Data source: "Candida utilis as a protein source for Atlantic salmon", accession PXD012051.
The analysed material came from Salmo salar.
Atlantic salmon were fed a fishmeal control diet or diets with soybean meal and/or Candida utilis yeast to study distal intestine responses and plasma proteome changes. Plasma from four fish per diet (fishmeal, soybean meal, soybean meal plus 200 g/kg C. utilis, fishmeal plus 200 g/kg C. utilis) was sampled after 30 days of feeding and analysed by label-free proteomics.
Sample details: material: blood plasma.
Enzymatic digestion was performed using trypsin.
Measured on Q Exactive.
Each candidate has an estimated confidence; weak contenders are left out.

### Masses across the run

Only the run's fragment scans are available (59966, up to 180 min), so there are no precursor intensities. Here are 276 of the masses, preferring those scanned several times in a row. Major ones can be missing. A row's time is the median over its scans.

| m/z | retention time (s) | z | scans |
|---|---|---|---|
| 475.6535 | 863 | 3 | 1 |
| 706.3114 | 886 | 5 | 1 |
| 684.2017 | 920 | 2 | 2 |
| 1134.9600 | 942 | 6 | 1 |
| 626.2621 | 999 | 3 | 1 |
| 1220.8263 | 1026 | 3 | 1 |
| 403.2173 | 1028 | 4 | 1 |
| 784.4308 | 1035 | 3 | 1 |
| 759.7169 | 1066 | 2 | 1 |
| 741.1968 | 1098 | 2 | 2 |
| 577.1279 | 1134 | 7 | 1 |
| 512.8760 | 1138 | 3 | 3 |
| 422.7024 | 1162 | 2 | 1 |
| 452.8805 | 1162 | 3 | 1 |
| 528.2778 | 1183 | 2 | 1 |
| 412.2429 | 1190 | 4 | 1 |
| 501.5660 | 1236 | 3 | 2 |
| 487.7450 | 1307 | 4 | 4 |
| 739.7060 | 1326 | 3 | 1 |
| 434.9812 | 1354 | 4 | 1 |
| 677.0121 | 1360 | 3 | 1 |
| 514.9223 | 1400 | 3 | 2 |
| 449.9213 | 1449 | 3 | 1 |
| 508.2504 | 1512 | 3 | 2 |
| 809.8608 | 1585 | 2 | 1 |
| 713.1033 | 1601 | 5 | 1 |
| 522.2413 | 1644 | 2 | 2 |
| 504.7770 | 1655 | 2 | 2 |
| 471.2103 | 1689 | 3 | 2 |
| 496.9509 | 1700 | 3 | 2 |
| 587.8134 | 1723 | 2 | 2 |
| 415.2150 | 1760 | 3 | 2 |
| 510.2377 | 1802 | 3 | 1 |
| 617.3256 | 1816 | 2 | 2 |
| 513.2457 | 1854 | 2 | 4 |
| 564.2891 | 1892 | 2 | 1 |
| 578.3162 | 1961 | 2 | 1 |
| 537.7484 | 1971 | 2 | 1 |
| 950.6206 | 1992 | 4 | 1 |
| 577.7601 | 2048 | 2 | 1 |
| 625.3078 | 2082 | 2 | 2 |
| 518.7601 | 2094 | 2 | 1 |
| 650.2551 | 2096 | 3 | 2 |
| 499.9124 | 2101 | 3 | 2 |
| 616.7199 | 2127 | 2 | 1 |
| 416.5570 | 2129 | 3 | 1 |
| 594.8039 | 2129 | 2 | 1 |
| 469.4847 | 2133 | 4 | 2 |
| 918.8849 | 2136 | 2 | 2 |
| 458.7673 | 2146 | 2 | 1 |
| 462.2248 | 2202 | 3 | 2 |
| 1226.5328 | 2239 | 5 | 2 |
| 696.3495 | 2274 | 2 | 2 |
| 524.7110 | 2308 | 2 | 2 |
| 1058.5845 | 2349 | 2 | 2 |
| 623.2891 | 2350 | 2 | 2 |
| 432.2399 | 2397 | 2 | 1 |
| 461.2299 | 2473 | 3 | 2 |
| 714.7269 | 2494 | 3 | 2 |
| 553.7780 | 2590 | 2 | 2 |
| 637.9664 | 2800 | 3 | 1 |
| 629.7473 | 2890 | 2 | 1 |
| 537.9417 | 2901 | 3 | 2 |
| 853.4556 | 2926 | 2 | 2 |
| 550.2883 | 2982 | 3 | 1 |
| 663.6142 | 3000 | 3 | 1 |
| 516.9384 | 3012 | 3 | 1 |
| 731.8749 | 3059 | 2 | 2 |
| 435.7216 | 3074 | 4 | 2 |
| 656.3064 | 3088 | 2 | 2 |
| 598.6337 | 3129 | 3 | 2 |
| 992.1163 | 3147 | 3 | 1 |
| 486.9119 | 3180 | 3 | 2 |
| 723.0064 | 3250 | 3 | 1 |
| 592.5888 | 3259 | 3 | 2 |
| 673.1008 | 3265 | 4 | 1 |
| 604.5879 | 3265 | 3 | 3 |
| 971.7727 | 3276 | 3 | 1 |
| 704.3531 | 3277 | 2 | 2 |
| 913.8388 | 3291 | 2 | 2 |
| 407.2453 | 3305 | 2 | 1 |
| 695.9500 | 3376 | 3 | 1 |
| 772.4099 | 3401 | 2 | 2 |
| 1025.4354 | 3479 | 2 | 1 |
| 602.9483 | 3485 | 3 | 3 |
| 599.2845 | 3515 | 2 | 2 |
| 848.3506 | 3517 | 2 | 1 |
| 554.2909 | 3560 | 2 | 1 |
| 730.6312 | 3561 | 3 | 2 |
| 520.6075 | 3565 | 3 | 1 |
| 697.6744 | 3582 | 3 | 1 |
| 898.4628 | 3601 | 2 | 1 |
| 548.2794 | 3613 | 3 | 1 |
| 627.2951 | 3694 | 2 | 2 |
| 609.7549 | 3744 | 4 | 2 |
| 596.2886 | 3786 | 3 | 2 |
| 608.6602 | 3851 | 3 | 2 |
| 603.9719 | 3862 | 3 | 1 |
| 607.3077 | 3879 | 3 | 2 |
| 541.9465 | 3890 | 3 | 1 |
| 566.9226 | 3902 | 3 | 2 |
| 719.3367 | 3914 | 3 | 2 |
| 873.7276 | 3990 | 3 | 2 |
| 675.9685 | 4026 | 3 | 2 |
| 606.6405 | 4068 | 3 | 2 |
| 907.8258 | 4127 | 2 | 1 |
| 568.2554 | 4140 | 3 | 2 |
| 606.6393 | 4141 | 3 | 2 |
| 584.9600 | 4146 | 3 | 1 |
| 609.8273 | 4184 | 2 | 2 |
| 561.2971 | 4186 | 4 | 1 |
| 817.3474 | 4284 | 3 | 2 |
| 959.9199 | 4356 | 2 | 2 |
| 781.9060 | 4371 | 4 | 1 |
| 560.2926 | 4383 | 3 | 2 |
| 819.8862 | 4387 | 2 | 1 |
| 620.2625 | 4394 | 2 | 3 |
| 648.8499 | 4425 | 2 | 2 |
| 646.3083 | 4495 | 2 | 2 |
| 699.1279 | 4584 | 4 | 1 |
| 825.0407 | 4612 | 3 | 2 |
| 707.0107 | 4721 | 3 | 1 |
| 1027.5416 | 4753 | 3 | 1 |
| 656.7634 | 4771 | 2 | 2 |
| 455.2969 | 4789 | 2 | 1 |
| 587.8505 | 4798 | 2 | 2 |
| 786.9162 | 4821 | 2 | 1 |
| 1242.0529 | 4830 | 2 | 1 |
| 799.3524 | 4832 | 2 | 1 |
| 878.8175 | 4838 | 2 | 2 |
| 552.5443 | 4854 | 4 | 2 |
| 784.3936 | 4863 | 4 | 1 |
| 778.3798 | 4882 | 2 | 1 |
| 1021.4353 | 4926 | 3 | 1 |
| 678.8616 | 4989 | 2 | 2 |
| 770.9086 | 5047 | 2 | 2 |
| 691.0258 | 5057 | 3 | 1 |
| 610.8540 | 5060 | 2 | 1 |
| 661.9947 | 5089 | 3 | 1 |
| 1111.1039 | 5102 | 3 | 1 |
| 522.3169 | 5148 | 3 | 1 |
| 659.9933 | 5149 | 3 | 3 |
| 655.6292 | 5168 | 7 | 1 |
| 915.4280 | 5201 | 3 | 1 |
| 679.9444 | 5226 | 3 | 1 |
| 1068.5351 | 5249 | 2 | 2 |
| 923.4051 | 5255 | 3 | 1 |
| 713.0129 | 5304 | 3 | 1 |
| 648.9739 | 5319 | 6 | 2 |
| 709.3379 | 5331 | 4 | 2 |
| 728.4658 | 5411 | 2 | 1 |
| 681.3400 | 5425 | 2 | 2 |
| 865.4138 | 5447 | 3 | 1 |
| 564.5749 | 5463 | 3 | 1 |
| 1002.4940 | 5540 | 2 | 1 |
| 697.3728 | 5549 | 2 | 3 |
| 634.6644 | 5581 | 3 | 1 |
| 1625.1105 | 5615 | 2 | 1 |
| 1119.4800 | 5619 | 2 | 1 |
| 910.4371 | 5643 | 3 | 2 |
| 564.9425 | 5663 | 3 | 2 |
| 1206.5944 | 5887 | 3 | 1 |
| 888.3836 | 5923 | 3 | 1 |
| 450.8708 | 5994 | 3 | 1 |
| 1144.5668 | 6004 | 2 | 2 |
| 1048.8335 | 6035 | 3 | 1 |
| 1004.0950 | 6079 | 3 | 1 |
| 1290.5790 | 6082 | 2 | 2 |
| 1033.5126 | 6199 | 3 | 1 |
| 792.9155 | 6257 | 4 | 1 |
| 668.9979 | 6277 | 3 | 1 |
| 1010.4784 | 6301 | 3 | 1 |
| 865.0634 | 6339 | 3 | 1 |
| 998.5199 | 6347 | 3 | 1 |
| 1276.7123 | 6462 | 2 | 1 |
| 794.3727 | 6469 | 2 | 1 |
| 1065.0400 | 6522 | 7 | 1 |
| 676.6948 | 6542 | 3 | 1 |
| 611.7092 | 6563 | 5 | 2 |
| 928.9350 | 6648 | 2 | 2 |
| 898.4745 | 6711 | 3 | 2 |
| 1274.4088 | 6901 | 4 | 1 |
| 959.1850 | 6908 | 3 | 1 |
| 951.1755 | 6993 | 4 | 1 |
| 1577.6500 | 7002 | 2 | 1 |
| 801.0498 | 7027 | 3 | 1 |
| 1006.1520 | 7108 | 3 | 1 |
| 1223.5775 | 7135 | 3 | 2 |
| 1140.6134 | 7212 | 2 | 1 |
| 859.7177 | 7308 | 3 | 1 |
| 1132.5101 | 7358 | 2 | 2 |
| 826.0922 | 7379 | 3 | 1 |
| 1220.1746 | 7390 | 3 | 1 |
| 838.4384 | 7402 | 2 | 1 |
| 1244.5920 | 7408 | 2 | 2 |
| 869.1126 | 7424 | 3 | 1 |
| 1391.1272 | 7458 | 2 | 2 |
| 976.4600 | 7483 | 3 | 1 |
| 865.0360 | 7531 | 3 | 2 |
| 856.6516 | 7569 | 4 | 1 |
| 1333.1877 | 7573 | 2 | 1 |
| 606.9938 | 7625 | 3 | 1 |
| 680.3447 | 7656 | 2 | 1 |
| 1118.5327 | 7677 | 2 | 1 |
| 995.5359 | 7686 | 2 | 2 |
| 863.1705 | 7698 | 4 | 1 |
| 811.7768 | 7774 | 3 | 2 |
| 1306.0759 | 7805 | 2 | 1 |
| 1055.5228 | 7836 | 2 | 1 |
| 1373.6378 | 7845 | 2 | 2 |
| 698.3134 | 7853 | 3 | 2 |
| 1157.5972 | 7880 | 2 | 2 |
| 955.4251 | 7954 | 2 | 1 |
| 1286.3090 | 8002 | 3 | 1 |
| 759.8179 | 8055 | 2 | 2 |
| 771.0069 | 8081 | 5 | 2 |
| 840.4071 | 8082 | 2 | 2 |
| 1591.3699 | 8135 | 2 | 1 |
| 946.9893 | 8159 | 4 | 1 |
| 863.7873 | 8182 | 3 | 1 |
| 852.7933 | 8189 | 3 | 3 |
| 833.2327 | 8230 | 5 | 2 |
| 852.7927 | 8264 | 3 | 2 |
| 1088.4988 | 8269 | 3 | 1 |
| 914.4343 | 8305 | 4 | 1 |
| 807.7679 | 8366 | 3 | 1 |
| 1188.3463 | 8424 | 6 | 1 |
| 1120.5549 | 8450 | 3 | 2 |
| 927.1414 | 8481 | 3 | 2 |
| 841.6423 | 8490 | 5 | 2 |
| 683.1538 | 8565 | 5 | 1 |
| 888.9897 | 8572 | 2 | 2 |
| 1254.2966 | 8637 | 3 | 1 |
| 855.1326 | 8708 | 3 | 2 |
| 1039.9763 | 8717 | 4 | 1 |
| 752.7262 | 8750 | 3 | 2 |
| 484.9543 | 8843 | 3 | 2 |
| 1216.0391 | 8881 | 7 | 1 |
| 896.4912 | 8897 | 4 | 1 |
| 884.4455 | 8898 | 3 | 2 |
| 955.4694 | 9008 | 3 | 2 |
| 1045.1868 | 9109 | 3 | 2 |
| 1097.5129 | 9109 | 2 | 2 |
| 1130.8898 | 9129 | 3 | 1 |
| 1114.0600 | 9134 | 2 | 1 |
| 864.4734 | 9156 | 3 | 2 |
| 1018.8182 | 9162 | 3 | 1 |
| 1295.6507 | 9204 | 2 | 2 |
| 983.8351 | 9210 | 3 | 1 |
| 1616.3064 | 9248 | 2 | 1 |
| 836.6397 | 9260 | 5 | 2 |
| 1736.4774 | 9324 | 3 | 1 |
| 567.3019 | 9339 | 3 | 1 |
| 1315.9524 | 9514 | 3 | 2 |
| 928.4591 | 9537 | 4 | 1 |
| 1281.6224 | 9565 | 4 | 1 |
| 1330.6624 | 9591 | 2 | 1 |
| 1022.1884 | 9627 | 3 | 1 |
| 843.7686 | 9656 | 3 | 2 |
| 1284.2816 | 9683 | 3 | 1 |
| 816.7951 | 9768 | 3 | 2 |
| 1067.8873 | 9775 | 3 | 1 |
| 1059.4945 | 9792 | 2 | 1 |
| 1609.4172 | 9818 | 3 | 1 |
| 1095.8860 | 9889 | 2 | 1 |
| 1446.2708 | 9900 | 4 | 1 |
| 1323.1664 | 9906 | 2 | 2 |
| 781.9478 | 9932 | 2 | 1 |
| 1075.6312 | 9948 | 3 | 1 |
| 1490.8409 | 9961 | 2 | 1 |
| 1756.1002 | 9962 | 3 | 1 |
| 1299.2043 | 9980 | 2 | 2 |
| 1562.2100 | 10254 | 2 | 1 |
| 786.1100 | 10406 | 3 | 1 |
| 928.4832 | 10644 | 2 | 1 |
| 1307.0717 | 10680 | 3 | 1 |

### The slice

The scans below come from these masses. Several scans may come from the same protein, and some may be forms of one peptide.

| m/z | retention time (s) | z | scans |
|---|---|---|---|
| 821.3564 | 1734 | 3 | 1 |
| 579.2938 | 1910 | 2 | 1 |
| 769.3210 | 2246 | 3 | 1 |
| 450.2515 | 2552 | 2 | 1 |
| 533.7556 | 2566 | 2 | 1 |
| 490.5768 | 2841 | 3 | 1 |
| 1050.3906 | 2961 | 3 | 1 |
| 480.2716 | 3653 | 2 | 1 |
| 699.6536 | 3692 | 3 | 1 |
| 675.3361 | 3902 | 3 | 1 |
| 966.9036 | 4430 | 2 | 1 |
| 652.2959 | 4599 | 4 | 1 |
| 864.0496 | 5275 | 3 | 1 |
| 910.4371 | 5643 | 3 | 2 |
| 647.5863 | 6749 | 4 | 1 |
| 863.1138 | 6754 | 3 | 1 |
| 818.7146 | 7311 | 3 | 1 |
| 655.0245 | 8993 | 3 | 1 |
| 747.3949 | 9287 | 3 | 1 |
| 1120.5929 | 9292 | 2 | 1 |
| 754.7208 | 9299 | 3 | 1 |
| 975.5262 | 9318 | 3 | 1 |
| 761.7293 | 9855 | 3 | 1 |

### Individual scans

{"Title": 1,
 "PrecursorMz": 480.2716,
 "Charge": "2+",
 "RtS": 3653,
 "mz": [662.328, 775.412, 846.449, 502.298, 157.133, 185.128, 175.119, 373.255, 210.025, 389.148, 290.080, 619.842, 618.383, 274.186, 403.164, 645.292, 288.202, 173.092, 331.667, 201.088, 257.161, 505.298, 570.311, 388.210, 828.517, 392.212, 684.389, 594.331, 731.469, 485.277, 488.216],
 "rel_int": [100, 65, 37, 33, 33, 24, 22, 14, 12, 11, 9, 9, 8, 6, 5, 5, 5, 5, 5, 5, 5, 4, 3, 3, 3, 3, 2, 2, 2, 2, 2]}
What it could be:
1. LAIC[Carbamidomethyl]EVVR (0.99)
Protein: C4b-binding protein alpha chain-like isoform X1 (LOC106612146, A0ABM3FA09)
Peak assignments:
a2: 157.133
y1: 175.119
b2: 185.128
y2-NH3: 257.161
y2: 274.186
internal C[Carbamidomethyl]E: 290.080
y5++: 331.667
y3: 373.255
y6++: 388.210
internal C[Carbamidomethyl]EV: 389.148
internal IC[Carbamidomethyl]E: 403.164
internal C[Carbamidomethyl]EVV: 488.216
y4: 502.298
y5: 662.328
y6: 775.412
y7: 846.449
Likely also present: MPIILTSGK, charge 2, m/z 480.28; its peaks: y4 392.212, y5 505.298, y6 618.383, y7 731.469, y8 828.517

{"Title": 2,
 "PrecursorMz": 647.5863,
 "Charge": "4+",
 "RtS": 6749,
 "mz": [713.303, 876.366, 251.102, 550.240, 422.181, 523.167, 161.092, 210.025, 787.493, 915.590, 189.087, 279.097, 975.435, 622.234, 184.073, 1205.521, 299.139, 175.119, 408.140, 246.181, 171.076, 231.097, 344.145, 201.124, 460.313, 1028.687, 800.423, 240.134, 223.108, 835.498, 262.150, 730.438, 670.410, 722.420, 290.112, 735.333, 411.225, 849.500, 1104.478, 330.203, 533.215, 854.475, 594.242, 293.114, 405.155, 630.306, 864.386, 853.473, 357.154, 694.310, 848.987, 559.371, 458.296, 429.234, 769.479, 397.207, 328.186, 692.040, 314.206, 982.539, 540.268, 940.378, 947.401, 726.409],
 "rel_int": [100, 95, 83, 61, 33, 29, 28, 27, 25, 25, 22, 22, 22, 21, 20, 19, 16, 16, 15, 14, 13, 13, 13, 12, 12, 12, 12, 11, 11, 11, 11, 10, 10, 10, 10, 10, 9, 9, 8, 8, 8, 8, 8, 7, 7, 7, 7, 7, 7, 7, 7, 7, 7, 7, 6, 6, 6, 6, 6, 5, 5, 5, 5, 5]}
What it could be:
1. STGSYEKEMDGSSSLIKDIVTLVK (0.90)
Protein: Complement component C8 alpha chain (c8a, A0A1S3LZ65)
Peak assignments:
a2: 161.092
b2-H2O: 171.076
b2: 189.087
y2: 246.181
internal SLI: 314.206
internal DIV: 328.186
internal DIVT: 429.234
y8++: 458.296
y4: 460.313
y14++: 730.438
b7-H2O: 735.333
y7-H2O: 769.479
y7: 787.493
y22+++: 800.423
y16++: 853.473
y8: 915.590
Likely also present: DYEDVITEVYYQC[Carbamidomethyl]SR, charge 3, m/z 647.28; its peaks: y1 175.119, y2 262.150, b2 279.097, b3 408.140, y3 422.181, b4 523.167, y4 550.240, b5 622.234, y5 713.303, y6 876.366, y7 975.435, y8 1104.478, y9 1205.521

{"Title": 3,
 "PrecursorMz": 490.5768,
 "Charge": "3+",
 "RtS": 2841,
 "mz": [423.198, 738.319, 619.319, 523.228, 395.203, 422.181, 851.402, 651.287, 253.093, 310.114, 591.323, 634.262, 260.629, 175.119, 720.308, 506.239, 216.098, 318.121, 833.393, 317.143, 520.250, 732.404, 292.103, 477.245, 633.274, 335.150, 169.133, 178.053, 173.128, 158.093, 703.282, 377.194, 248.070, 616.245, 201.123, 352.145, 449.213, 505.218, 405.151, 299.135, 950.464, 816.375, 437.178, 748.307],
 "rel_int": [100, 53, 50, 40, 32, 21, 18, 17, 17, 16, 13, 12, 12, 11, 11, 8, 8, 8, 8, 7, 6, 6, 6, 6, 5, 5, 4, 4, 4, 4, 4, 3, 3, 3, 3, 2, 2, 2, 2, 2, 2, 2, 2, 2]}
What it could be:
1. HDGIPVLSQTSC[Carbamidomethyl]R (0.99)
Protein: Complement component C8 alpha chain (c8a, A0A1S3LZ65)
Peak assignments:
y1-NH3: 158.093
internal LS-CO: 173.128
y1: 175.119
internal LS: 201.123
internal SQ: 216.098
internal SC[Carbamidomethyl]: 248.070
b2: 253.093
b5++: 260.629
b3-H2O: 292.103
b3: 310.114
y5-H2O++: 317.143
y2-NH3: 318.121
y2: 335.150
a4: 395.203
y3-NH3: 405.151
y3: 422.181
b4: 423.198
y4-H2O: 505.218
b5: 520.250
y4: 523.228
a6: 591.323
b6: 619.319
y5-H2O: 633.274
y5-NH3: 634.262
y5: 651.287
y6-H2O: 720.308
b7: 732.404
y6: 738.319
y7-H2O: 833.393
y7: 851.402
y8: 950.464

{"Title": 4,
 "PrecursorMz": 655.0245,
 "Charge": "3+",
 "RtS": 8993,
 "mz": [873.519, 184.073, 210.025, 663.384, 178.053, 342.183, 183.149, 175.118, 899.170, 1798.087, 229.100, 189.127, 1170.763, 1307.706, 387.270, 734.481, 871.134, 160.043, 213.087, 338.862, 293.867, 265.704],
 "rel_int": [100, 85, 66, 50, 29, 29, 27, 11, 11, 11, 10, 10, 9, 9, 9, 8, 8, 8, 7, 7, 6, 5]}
What it could be:
1. PMLIEYETLPIFELVR (0.90)
Protein: Complement component C8 alpha chain (c8a, A0A1S3LZ65)
Peak assignments:
y1: 175.118
b2: 229.100
b3: 342.183
y3: 387.270
y5: 663.384
y7: 873.519

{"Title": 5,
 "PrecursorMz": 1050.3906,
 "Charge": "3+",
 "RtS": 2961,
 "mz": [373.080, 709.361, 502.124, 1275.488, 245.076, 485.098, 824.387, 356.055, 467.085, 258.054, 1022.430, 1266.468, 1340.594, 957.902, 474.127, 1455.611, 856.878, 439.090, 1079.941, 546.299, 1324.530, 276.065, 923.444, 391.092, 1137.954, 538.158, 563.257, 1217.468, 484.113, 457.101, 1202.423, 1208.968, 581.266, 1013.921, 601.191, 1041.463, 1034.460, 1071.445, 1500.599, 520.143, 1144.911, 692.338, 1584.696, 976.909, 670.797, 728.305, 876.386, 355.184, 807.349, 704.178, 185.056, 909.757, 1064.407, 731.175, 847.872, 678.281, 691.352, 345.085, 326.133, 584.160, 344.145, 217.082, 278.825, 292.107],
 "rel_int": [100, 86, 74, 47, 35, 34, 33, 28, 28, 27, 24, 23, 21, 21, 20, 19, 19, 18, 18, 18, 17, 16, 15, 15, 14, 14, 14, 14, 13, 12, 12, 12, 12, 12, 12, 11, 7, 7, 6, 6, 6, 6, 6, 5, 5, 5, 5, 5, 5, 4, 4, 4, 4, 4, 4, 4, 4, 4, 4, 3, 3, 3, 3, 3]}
What it could be:
1. C[Carbamidomethyl]N[Ammonia-loss]DEVDC[Carbamidomethyl]DDESDEKDC[Carbamidomethyl]EQVDYRQDK (0.75)
2. other (0.25)
Protein: Complement component C8 alpha chain (c8a, A0A1S3LZ65), if the peptide is right
Peak assignments:
internal ES: 217.082
internal DE: 245.076
b2: 258.054
internal DC[Carbamidomethyl]: 276.065
internal DEV-H2O: 326.133
internal DEV: 344.145
a3: 345.085
y5++: 355.184
b3-NH3: 356.055
b3: 373.080
internal DC[Carbamidomethyl]D: 391.092
a4: 474.127
b4-H2O: 484.113
b4-NH3: 485.098
b4: 502.124
y4: 546.299
internal DYRQ: 563.257
b5-NH3: 584.160
b5: 601.191
y10++: 670.797
y5-H2O: 691.352
y5-NH3: 692.338
y5: 709.361
y11++: 728.305
y6: 824.387
y13-H2O++: 847.872
y13++: 856.878
y15++: 957.902
y16-NH3++: 1013.921
y16++: 1022.430
y17++: 1079.941
y19-NH3++: 1208.968
y19++: 1217.468
y20-NH3++: 1266.468
y21++: 1324.530
y10: 1340.594
y11: 1455.611

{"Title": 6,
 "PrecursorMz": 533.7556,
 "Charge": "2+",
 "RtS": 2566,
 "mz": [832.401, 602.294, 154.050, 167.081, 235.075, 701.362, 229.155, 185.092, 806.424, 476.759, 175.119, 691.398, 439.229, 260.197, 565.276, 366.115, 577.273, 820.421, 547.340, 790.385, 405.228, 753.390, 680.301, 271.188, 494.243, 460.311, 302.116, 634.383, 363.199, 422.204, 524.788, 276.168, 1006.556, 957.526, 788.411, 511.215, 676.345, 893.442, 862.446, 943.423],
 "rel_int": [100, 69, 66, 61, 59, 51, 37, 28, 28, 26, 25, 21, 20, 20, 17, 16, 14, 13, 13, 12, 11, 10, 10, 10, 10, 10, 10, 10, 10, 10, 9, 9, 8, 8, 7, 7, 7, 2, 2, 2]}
What it could be:
1. EMDGSSSLIK (0.90)
Protein: Complement component C8 alpha chain (c8a, A0A1S3LZ65)
Peak assignments:
y2: 260.197
y4: 460.311
y5: 547.340
y6: 634.383
y7: 691.398
y8-H2O: 788.411
y8: 806.424
Likely also present: SM[Oxidation]MVYYTR, charge 2, m/z 533.74; its peaks: y1 175.119, b2 235.075, y2 276.168, b3 366.115, y3 439.229, y4 602.294, y5 701.362, y6 832.401

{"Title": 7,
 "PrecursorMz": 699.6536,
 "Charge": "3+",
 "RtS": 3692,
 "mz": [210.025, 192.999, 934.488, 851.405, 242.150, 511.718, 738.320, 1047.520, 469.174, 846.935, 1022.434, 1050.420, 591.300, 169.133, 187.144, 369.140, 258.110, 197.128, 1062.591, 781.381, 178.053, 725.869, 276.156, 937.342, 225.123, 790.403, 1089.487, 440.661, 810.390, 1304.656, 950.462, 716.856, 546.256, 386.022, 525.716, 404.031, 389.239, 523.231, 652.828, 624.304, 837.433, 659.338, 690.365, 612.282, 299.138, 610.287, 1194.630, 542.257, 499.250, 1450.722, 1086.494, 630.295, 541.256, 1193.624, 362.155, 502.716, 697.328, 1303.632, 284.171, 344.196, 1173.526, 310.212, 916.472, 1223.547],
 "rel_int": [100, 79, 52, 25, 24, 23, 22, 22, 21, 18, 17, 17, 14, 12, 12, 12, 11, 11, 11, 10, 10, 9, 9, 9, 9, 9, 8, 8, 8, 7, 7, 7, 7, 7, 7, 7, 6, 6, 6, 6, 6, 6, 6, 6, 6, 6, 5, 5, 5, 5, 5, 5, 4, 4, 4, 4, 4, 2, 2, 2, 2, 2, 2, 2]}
What it could be:
1. C[Pyro-carbamidomethyl]APC[Carbamidomethyl]RHDGIPVLSQTSC[Carbamidomethyl]R (0.35)
2. other (0.65)
Protein: Complement component C8 alpha chain (c8a, A0A1S3LZ65), if the peptide is right
Peak assignments:
b7++: 440.661
b8++: 469.174
y4: 523.231
b9++: 525.716
y6: 738.320
y7: 851.405
b8: 937.342
y8: 950.462
a9: 1022.434
y9: 1047.520
b9: 1050.420

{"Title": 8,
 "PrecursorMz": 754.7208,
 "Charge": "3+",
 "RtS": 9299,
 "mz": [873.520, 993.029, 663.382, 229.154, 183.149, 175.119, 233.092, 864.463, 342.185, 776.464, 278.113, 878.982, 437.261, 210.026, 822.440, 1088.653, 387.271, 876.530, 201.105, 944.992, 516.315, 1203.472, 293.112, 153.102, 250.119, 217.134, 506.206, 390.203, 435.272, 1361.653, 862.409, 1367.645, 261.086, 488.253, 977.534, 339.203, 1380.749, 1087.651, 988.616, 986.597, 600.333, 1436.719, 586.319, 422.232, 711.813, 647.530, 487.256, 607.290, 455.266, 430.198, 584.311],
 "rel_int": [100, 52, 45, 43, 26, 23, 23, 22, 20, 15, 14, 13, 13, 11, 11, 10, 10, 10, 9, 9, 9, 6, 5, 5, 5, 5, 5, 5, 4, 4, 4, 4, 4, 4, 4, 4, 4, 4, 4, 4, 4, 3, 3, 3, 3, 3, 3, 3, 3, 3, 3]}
Compared with scan 4, the neutral mass is about 299.09 Da heavier. Shared peaks include that scan's y1, y3, y5 and y7.
What it could be:
1. YNPMLIEYETLPIFELVR with a sodium ion in place of a proton (+21.982 Da); the site is not settled (0.90)
Protein: Complement component C8 alpha chain (c8a, A0A1S3LZ65)
Peak assignments:
y1: 175.119
a2: 250.119
b2-NH3: 261.086
b2: 278.113
internal YE: 293.112
internal PML: 342.185
y3: 387.271
internal IFE: 390.203
y7++: 437.261
internal PMLI: 455.266
internal PIFE: 487.256
b4: 506.206
y4: 516.315
y10-NH3++: 600.333
y5: 663.382
y6: 776.464
y13++: 822.440
y7: 873.520
y14++: 878.982
y8: 986.597
y16++: 993.029
y9: 1087.651

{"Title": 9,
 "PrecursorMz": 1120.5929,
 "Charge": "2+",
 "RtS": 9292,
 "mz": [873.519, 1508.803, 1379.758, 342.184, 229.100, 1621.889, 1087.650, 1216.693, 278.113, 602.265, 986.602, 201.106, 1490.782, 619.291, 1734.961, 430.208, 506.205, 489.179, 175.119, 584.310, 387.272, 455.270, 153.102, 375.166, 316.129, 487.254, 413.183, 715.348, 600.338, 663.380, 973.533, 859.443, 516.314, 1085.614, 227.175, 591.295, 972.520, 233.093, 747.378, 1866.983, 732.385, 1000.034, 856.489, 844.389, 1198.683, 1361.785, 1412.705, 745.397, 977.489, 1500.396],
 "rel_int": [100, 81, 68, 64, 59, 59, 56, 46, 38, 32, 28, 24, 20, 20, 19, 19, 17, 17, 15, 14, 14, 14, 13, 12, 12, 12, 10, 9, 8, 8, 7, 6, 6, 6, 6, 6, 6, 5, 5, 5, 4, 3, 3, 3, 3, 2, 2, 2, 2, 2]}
Against scan 8, the neutral mass is about 21.97 Da lighter. The peaks in common include scan 8's b4, y1, y3, y4, y5, y7, y8 and y9.
What it could be:
1. YNPMLIEYETLPIFELVR (0.99)
Protein: Complement component C8 alpha chain (c8a, A0A1S3LZ65)
Peak assignments:
y1: 175.119
internal PM-CO: 201.106
internal LI: 227.175
internal PM: 229.100
b2: 278.113
internal PML: 342.184
b3: 375.166
y3: 387.272
internal PMLI: 455.270
internal PIFE: 487.254
b4-NH3: 489.179
b4: 506.205
y4: 516.314
internal PMLIE: 584.310
a5: 591.295
y10-NH3++: 600.338
b5-NH3: 602.265
b5: 619.291
y5: 663.380
b6-NH3: 715.348
internal PMLIEY: 747.378
b7-NH3: 844.389
y7-NH3: 856.489
y7: 873.519
y8: 986.602
y9: 1087.650
y10-H2O: 1198.683
y10: 1216.693
y11: 1379.758
y12-H2O: 1490.782
y12: 1508.803
y13: 1621.889
y14: 1734.961

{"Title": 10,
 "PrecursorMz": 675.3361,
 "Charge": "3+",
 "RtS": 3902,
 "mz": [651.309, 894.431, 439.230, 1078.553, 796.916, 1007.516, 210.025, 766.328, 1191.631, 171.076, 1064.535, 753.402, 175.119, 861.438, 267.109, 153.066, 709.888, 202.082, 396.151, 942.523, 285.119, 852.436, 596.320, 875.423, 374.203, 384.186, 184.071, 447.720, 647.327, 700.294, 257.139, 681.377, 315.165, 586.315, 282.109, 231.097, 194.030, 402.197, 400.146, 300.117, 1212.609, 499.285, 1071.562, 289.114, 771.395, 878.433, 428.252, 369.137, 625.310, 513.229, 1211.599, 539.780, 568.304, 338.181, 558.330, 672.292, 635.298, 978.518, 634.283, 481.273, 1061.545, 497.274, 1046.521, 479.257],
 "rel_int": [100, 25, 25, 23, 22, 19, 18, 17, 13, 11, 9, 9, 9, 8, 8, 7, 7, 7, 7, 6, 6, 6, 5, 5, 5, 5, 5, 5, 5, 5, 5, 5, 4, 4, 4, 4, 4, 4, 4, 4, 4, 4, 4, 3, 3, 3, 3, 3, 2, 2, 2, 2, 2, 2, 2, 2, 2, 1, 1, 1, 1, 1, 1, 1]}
What it could be:
1. GGSTESSGGLLAIKDPDTYR (0.99)
Protein: Complement component C8 alpha chain (c8a, A0A1S3LZ65)
Peak assignments:
y1: 175.119
b3-H2O: 184.071
b3: 202.082
internal TE: 231.097
b4-H2O: 285.119
internal SSGG: 289.114
internal SGGL: 315.165
y2: 338.181
internal AIKD: 428.252
y3: 439.230
y7++: 447.720
y9++: 539.780
y10++: 596.320
y5-NH3: 634.283
y5: 651.309
y12++: 681.377
y13++: 709.888
y14++: 753.402
y15++: 796.916
y16-H2O++: 852.436
y16++: 861.438
y7: 894.431
y8: 1007.516
y9: 1078.553
y10: 1191.631

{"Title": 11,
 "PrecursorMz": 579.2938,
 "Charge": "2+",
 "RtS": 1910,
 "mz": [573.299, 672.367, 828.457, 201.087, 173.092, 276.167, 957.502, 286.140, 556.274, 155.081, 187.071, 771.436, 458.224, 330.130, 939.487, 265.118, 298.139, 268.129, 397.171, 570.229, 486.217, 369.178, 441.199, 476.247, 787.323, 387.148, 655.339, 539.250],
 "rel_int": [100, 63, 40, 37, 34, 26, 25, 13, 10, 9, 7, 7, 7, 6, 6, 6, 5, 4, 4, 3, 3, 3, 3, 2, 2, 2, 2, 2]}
What it could be: unassigned

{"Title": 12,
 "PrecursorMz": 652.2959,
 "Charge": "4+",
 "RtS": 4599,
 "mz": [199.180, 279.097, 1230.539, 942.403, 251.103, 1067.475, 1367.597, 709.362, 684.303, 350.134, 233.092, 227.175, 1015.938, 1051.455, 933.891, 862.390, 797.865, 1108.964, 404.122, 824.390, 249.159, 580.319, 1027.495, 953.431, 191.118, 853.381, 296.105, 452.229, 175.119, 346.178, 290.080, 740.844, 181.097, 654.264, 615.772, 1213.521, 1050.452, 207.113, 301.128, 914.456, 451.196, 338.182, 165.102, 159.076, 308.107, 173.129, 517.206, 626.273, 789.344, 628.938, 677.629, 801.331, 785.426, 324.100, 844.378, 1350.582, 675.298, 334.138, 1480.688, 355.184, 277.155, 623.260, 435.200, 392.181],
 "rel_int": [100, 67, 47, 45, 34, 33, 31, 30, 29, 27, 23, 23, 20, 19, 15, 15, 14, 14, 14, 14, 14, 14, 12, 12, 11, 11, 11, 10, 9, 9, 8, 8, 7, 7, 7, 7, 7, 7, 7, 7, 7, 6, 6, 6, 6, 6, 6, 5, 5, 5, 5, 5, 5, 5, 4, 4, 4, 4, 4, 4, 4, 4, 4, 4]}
What it could be:
1. LIYDAFC[Carbamidomethyl]ENLHYNEDEKNYR (0.99)
Protein: Complement component C8 alpha chain (c8a, A0A1S3LZ65)
Peak assignments:
y1: 175.119
a2: 199.180
b2: 227.175
internal IY-CO: 249.159
internal YD-CO: 251.103
internal IY: 277.155
internal YD: 279.097
internal C[Carbamidomethyl]E: 290.080
internal HY: 301.128
internal FC[Carbamidomethyl]: 308.107
internal DAF: 334.138
y2: 338.182
y5-H2O++: 346.178
internal YDA: 350.134
y5++: 355.184
internal IYD: 392.181
internal C[Carbamidomethyl]EN: 404.122
y3-NH3: 435.200
y3: 452.229
internal C[Carbamidomethyl]ENL: 517.206
y4: 580.319
y9++: 615.772
y10-H2O++: 675.298
y15+++: 677.629
y10++: 684.303
y5: 709.362
y11++: 740.844
y12++: 797.865
y6: 824.390
y13-H2O++: 853.381
y13++: 862.390
y14-NH3++: 933.891
y14++: 942.403
y7: 953.431
y15++: 1015.938
y8-NH3: 1050.452
y16++: 1051.455
y8: 1067.475
y17++: 1108.964
y9-NH3: 1213.521
y9: 1230.539
y10-NH3: 1350.582
y10: 1367.597
y11: 1480.688

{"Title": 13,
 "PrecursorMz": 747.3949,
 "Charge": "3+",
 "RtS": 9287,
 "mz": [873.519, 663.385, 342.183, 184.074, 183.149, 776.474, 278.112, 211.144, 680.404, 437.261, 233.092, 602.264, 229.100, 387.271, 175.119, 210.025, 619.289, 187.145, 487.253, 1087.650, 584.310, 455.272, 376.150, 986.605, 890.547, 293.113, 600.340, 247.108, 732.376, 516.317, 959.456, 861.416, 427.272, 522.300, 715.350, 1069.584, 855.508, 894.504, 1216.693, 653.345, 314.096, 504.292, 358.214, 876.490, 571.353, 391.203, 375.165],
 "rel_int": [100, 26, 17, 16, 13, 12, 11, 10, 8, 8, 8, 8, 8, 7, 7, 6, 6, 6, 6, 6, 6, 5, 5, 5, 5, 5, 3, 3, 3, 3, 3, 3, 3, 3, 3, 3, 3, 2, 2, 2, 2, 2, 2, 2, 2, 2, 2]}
The same neutral mass as scan 9, in a different charge state and at about the same time. The peaks in common include that scan's y1, y3, y4, y5, y7, y8, y9 and y10.
What it could be:
1. YNPMLIEYETLPIFELVR (0.99)
Protein: Complement component C8 alpha chain (c8a, A0A1S3LZ65)
Peak assignments:
y1: 175.119
internal LP-CO: 183.149
internal LP: 211.144
internal PM: 229.100
b2: 278.112
internal EY: 293.113
internal PML: 342.183
internal MLI: 358.214
b3: 375.165
y3: 387.271
y7++: 437.261
internal PMLI: 455.272
internal PIFE: 487.253
y4: 516.317
internal PMLIE: 584.310
y10-NH3++: 600.340
b5-NH3: 602.264
b5: 619.289
y5: 663.385
b6-NH3: 715.350
b6: 732.376
y6: 776.474
y7-H2O: 855.508
b7: 861.416
y7: 873.519
y8: 986.605
y9: 1087.650
y10: 1216.693

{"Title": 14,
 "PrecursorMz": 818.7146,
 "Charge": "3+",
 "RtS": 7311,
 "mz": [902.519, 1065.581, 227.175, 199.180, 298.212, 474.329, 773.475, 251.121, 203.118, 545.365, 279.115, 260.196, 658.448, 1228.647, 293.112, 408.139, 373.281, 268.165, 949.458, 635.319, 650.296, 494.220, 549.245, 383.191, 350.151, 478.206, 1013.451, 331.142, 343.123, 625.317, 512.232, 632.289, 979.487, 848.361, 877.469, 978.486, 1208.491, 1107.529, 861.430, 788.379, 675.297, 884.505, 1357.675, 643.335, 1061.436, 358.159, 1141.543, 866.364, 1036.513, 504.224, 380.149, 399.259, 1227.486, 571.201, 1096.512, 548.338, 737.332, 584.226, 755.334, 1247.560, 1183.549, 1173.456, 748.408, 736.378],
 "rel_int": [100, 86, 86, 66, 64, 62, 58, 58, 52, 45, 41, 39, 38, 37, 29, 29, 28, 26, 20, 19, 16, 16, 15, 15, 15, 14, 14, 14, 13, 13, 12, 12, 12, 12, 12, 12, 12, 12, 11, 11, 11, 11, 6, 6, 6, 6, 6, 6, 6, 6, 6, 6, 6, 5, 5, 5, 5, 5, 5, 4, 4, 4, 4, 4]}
What it could be:
1. FMAQATSEGSSEYYEDLATLLK (0.99)
Protein: Complement component C8 alpha chain (c8a, A0A1S3LZ65)
Peak assignments:
internal LL-CO: 199.180
internal LL: 227.175
a2: 251.121
y2: 260.196
b2: 279.115
internal EY: 293.112
internal MAQ: 331.142
b3: 350.151
internal EDL: 358.159
y3: 373.281
internal LATL: 399.259
internal YED: 408.139
y4: 474.329
b4: 478.206
y5: 545.365
b5: 549.245
internal YYED: 571.201
b6-H2O: 632.289
b6: 650.296
y6: 658.448
b7: 737.332
y7: 773.475
b8-H2O: 848.361
b8: 866.364
y8-H2O: 884.505
y8: 902.519
y9: 1065.581
b12-H2O: 1208.491
y10: 1228.647
y11: 1357.675

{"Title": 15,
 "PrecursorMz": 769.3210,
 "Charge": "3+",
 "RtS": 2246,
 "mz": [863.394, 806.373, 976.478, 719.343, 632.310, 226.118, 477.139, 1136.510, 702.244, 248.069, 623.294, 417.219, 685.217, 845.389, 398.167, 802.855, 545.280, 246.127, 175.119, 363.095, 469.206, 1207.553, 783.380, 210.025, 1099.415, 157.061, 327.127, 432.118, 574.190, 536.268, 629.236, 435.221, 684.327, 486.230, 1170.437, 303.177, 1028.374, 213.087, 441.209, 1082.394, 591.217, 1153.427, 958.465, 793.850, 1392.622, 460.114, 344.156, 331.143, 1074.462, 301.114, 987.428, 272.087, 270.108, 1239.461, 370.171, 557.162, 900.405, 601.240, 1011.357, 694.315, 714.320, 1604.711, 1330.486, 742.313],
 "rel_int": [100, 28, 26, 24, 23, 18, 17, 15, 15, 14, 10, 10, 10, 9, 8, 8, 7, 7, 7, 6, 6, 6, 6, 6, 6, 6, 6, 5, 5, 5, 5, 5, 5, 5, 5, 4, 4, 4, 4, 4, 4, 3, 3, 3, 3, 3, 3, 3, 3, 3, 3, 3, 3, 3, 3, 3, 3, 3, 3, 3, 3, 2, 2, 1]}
What it could be:
1. SC[Carbamidomethyl]DNPQPDGGAAC[Carbamidomethyl]LGSSSQNQR (0.99)
Protein: Complement component C8 alpha chain (c8a, A0A1S3LZ65)
Peak assignments:
y1: 175.119
internal PD: 213.087
internal PQ: 226.118
b2: 248.069
internal PDG: 270.108
internal DGGA: 301.114
y2: 303.177
internal DNP: 327.127
internal C[Carbamidomethyl]LG: 331.143
b3: 363.095
internal QPDG: 398.167
y3: 417.219
b4-NH3: 460.114
internal PDGGAA: 469.206
b4: 477.139
y4: 545.280
b5-NH3: 557.162
b5: 574.190
y5: 632.310
b6-NH3: 685.217
b6: 702.244
y6: 719.343
y16-H2O++: 793.850
y16++: 802.855
y7: 806.373
y8-H2O: 845.389
y8: 863.394
y9-H2O: 958.465
y9: 976.478
b10-NH3: 1011.357
b10: 1028.374
b11-NH3: 1082.394
b11: 1099.415
y10: 1136.510
b12-NH3: 1153.427
b12: 1170.437
y11: 1207.553
b13: 1330.486
y14: 1392.622
y16: 1604.711

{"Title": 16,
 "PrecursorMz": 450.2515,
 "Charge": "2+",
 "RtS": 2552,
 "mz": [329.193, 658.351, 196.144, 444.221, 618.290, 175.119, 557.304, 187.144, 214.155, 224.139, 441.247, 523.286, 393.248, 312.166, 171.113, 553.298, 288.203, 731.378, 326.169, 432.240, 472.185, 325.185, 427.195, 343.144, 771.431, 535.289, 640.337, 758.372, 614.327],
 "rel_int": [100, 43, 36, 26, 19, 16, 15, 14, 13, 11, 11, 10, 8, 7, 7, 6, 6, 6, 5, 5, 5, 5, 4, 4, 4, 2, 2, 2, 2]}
What it could be:
1. QLTLDGPR (0.99)
Protein: C4b-binding protein alpha chain-like isoform X1 (LOC106612146, A0ABM3FA09)
Peak assignments:
y1: 175.119
a2: 214.155
b2-H2O: 224.139
y3-NH3: 312.166
b3-H2O: 325.185
b3-NH3: 326.169
y3: 329.193
y4-NH3: 427.195
precursor-H2O++: 441.247
y4: 444.221
b5-H2O: 553.298
y5: 557.304
y6-H2O: 640.337
y6: 658.351
y7: 771.431

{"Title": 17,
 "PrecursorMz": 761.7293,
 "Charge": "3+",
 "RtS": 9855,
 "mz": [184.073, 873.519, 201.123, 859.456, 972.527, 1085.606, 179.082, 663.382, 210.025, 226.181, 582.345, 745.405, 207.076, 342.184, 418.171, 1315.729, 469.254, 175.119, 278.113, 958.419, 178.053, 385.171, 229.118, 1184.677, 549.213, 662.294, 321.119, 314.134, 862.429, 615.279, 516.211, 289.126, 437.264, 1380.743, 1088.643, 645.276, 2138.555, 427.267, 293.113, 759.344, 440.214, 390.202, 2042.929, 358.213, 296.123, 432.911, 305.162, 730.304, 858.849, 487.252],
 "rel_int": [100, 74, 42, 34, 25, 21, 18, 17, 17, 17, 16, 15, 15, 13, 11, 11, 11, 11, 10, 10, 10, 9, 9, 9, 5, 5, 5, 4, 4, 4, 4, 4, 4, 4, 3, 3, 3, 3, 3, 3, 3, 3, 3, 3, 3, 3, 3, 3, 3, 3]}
What it could be:
1. [Carbamyl]-YNPMLIEYETLPIFELVR (0.40)
2. other (0.60)
Protein: Complement component C8 alpha chain (c8a, A0A1S3LZ65), if the peptide is right
Peak assignments:
y1: 175.119
a1: 179.082
b1: 207.076
b2: 321.119
internal PML: 342.184
internal MLI: 358.213
internal IFE: 390.202
b3: 418.171
y7++: 437.264
internal PIFE: 487.252
b4: 549.213
b5-NH3: 645.276
b5: 662.294
y5: 663.382
y7: 873.519

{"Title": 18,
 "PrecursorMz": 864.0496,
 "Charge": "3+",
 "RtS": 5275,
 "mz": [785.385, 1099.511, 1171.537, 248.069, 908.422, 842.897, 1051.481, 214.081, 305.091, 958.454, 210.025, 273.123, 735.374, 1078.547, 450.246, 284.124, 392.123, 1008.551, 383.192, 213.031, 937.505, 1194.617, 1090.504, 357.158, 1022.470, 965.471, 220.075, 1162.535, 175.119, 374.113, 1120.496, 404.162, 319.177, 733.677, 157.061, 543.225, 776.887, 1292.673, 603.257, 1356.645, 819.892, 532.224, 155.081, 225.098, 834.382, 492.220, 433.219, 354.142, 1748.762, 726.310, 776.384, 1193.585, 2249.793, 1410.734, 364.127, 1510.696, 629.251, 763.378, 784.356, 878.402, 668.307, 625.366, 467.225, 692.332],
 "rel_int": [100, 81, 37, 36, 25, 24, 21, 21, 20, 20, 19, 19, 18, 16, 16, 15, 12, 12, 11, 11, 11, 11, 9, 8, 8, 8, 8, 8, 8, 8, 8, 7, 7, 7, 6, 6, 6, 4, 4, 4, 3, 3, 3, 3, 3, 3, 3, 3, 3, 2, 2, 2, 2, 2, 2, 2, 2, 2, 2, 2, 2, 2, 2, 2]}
What it could be:
1. SC[Carbamidomethyl]GSPGEVMN[Deamidated]GRYDLTEGVEFGAR as its M+1 isotope (0.90)
Protein: C4b-binding protein alpha chain-like isoform X1 (LOC106612146, A0ABM3FA09)
Peak assignments:
internal PG: 155.081
y1: 175.119
a2: 220.075
b2: 248.069
internal PGE: 284.124
b3: 305.091
a4: 364.127
b4-H2O: 374.113
internal PGEV: 383.192
b4: 392.123
y4-NH3: 433.219
y4: 450.246
internal N[Deamidated]GRY: 492.220
y7: 735.374
y14-H2O++: 776.384
y14-H2O++ isotope: 776.887
y14++: 785.385
y15-NH3++: 834.382
y15++: 842.897
y16++: 908.422
y9: 965.471
y18++: 1022.470
y10: 1078.547
y20-H2O++: 1090.504
y20++: 1099.511
y22-H2O++: 1162.535
y22++: 1171.537
y11: 1193.585
y12: 1356.645

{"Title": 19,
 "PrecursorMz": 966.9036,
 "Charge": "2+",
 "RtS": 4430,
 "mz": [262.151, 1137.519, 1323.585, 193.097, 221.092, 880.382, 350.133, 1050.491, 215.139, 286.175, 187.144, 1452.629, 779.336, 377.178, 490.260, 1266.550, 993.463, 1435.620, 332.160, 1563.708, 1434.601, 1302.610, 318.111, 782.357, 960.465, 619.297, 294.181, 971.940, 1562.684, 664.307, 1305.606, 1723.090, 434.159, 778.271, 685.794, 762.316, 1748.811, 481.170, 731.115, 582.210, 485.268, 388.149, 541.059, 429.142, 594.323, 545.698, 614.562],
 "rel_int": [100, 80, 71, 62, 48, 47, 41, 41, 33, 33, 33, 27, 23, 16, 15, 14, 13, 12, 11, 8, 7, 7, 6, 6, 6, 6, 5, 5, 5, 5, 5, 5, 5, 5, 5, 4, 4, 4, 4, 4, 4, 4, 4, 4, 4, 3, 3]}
What it could be:
1. GYEMEGESGLTC[Carbamidomethyl]EIDSR (0.99)
Protein: C4b-binding protein alpha chain-like isoform X1 (LOC106612146, A0ABM3FA09)
Peak assignments:
internal LT-CO: 187.144
a2: 193.097
internal LT: 215.139
b2: 221.092
y2: 262.151
internal MEG: 318.111
b3: 350.133
y3: 377.178
b4: 481.170
y4: 490.260
y5: 619.297
y6-NH3: 762.316
b7-H2O: 778.271
y6: 779.336
y7: 880.382
y8: 993.463
y9: 1050.491
y10: 1137.519
y11: 1266.550
y12: 1323.585
y13-H2O: 1434.601
y13: 1452.629

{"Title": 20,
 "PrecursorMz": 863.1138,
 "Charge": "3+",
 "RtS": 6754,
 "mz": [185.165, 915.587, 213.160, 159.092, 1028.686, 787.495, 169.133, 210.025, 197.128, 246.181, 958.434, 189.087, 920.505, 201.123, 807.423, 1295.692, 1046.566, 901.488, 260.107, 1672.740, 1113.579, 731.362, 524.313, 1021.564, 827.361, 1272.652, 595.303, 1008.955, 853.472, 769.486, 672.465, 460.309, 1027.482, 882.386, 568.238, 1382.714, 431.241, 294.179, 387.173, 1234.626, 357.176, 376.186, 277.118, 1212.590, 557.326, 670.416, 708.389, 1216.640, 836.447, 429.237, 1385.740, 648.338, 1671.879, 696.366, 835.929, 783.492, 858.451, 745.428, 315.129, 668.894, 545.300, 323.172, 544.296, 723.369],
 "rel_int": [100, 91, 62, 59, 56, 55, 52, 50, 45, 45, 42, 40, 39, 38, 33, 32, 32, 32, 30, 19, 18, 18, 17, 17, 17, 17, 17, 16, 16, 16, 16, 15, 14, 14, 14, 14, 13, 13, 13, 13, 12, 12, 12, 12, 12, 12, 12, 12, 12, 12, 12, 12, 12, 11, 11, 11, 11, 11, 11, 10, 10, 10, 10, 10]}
The same neutral mass as scan 2, at another charge and at about the same time. Recurring here: that scan's b2, y2, y4, y7, y8 and y16++.
What it could be:
1. STGSYEKEMDGSSSLIKDIVTLVK (0.90)
Protein: Complement component C8 alpha chain (c8a, A0A1S3LZ65)
Peak assignments:
b2: 189.087
y2: 246.181
b4-H2O: 315.129
internal DIVT: 429.237
y4: 460.309
y6: 672.465
y7-H2O: 769.486
y7: 787.495
y16++: 853.472
b8: 882.386
y8: 915.587
b18++: 958.434
y19++: 1046.566
b23-NH3++: 1212.590
b16: 1672.740

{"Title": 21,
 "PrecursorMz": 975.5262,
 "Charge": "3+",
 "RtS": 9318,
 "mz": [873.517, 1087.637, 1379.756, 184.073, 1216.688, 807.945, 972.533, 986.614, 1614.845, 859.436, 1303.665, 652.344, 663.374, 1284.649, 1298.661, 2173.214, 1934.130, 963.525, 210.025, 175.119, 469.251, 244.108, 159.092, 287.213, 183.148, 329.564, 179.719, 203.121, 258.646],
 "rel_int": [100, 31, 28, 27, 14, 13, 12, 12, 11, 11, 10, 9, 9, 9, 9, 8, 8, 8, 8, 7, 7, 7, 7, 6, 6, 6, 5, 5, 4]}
Against scan 9, this peptide measures about 684.39 Da heavier. Shared peaks include scan 9's y1, y5, y7, y8, y9, y10 and y11. Shifted by that mass: scan 9's b5 to 1303.665 (b11 here).
What it could be:
1. WGLSLKYNPMLIEYETLPIFELVR (0.90)
Protein: Complement component C8 alpha chain (c8a, A0A1S3LZ65)
Peak assignments:
imm. W: 159.092
y1: 175.119
b2: 244.108
b11++: 652.344
y5: 663.374
y7: 873.517
y8: 986.614
y9: 1087.637
y10: 1216.688
b11: 1303.665
y11: 1379.756

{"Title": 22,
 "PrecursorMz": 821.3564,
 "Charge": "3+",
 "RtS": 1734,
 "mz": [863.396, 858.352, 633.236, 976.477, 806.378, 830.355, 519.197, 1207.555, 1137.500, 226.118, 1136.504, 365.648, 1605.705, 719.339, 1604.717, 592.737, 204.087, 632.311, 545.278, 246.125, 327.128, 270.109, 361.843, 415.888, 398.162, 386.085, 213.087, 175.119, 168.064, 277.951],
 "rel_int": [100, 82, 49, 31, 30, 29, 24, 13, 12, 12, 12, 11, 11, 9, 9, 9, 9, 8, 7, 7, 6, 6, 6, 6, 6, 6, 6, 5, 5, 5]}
Compared with scan 15, this peptide measures about 156.11 Da heavier. The peaks in common include scan 15's y5, y6, y7, y8, y9, y10, y11 and y16. Moved by the same mass: scan 15's b3 to 519.197 (b4 here), b4 to 633.236 (b5 here), b6 to 858.352 (b7 here).
What it could be:
1. RSC[Carbamidomethyl]DNPQPDGGAAC[Carbamidomethyl]LGSSSQNQR (0.99)
Protein: Complement component C8 alpha chain (c8a, A0A1S3LZ65)
Peak assignments:
y1: 175.119
internal PD: 213.087
internal PQ: 226.118
internal PDG: 270.109
internal DNP: 327.128
b6++: 365.648
b4: 519.197
y4: 545.278
b11++: 592.737
y5: 632.311
b5: 633.236
y6: 719.339
y7: 806.378
a7: 830.355
b7: 858.352
y8: 863.396
y9: 976.477
y10: 1136.504
y10 isotope: 1137.500
y11: 1207.555
y16: 1604.717

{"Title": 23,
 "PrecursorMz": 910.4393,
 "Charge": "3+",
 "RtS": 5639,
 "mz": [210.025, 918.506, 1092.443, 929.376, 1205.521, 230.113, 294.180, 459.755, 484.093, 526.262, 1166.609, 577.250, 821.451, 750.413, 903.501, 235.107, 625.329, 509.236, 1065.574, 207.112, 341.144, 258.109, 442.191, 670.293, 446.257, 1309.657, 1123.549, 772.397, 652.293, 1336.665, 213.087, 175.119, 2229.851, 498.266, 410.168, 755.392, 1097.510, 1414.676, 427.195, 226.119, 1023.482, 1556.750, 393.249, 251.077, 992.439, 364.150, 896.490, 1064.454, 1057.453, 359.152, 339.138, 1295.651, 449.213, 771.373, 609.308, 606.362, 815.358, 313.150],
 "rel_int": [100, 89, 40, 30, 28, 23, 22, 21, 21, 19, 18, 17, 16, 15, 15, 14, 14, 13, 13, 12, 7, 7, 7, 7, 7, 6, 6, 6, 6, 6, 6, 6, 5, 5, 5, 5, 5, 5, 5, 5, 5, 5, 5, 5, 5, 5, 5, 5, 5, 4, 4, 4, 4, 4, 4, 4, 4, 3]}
What it could be:
1. GGSHMSLSGDYITQETFPAGSNVVFK (0.90)
Protein: C4b-binding protein alpha chain-like isoform X1 (LOC106612146, A0ABM3FA09)
Peak assignments:
internal PAG: 226.119
internal TQ: 230.113
internal QE: 258.109
y2: 294.180
internal PAGS: 313.150
b4: 339.138
y3: 393.249
internal PAGSN: 427.195
y9++: 459.755
internal PAGSNV: 526.262
y5: 606.362
b7-H2O: 652.293
b7: 670.293
y7: 750.413
y8: 821.451
y9: 918.506
b10: 929.376
y10: 1065.574
b11: 1092.443
y11: 1166.609
b12: 1205.521
y12: 1295.651

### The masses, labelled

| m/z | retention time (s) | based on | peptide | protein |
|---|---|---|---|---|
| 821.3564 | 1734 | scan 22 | RSC[Carbamidomethyl]DNPQPDGGAAC[Carbamidomethyl]LGSSSQNQR | c8a |
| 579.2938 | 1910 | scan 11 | unlabelled | - |
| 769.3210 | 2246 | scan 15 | SC[Carbamidomethyl]DNPQPDGGAAC[Carbamidomethyl]LGSSSQNQR | c8a |
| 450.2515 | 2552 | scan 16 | QLTLDGPR | C4b-binding protein alpha chain-like isoform X1 (A0ABM3FA09) |
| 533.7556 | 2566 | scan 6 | EMDGSSSLIK | c8a |
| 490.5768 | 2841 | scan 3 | HDGIPVLSQTSC[Carbamidomethyl]R | c8a |
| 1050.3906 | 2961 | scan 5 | C[Carbamidomethyl]N[Ammonia-loss]DEVDC[Carbamidomethyl]DDESDEKDC[Carbamidomethyl]EQVDYRQDK (uncertain) | c8a, if the peptide is right |
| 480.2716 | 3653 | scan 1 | LAIC[Carbamidomethyl]EVVR | C4b-binding protein alpha chain-like isoform X1 (A0ABM3FA09) |
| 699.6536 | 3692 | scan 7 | C[Pyro-carbamidomethyl]APC[Carbamidomethyl]RHDGIPVLSQTSC[Carbamidomethyl]R (only a guess) | c8a, if the peptide is right |
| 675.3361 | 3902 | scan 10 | GGSTESSGGLLAIKDPDTYR | c8a |
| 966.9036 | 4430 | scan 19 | GYEMEGESGLTC[Carbamidomethyl]EIDSR | C4b-binding protein alpha chain-like isoform X1 (A0ABM3FA09) |
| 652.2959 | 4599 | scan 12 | LIYDAFC[Carbamidomethyl]ENLHYNEDEKNYR | c8a |
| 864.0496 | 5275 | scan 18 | SC[Carbamidomethyl]GSPGEVMN[Deamidated]GRYDLTEGVEFGAR as its M+1 isotope | C4b-binding protein alpha chain-like isoform X1 (A0ABM3FA09) |
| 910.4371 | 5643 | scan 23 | GGSHMSLSGDYITQETFPAGSNVVFK | C4b-binding protein alpha chain-like isoform X1 (A0ABM3FA09) |
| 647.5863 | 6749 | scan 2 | STGSYEKEMDGSSSLIKDIVTLVK | c8a |
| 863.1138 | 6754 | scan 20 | STGSYEKEMDGSSSLIKDIVTLVK | c8a |
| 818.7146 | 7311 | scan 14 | FMAQATSEGSSEYYEDLATLLK | c8a |
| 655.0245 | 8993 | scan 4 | PMLIEYETLPIFELVR | c8a |
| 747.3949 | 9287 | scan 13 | YNPMLIEYETLPIFELVR | c8a |
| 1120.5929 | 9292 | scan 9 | YNPMLIEYETLPIFELVR | c8a |
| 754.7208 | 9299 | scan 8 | YNPMLIEYETLPIFELVR, carrying a sodium ion in place of a proton (+21.982 Da) at an undetermined site | c8a |
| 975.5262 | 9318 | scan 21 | WGLSLKYNPMLIEYETLPIFELVR | c8a |
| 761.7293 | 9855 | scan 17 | [Carbamyl]-YNPMLIEYETLPIFELVR (only a guess) | c8a, if the peptide is right |

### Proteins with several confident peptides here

- Scans 1, 16, 18, 19 and 23: 5 peptides of C4b-binding protein alpha chain-like isoform X1 (LOC106612146, A0ABM3FA09). These scans cover residues 35-60, 90-113, 141-148, 181-188 and 241-257 of its 313 residues.
- Scans 2, 3, 4, 6, 8, 9, 10, 12, 13, 14, 15, 20, 21 and 22: 11 peptides of Complement component C8 alpha chain (c8a, A0A1S3LZ65). These scans cover residues 220-239, 249-270, 432-475, 477-500, 536-548 and 592-614 of its 615 residues. Scans 5, 7 and 17 may belong here too.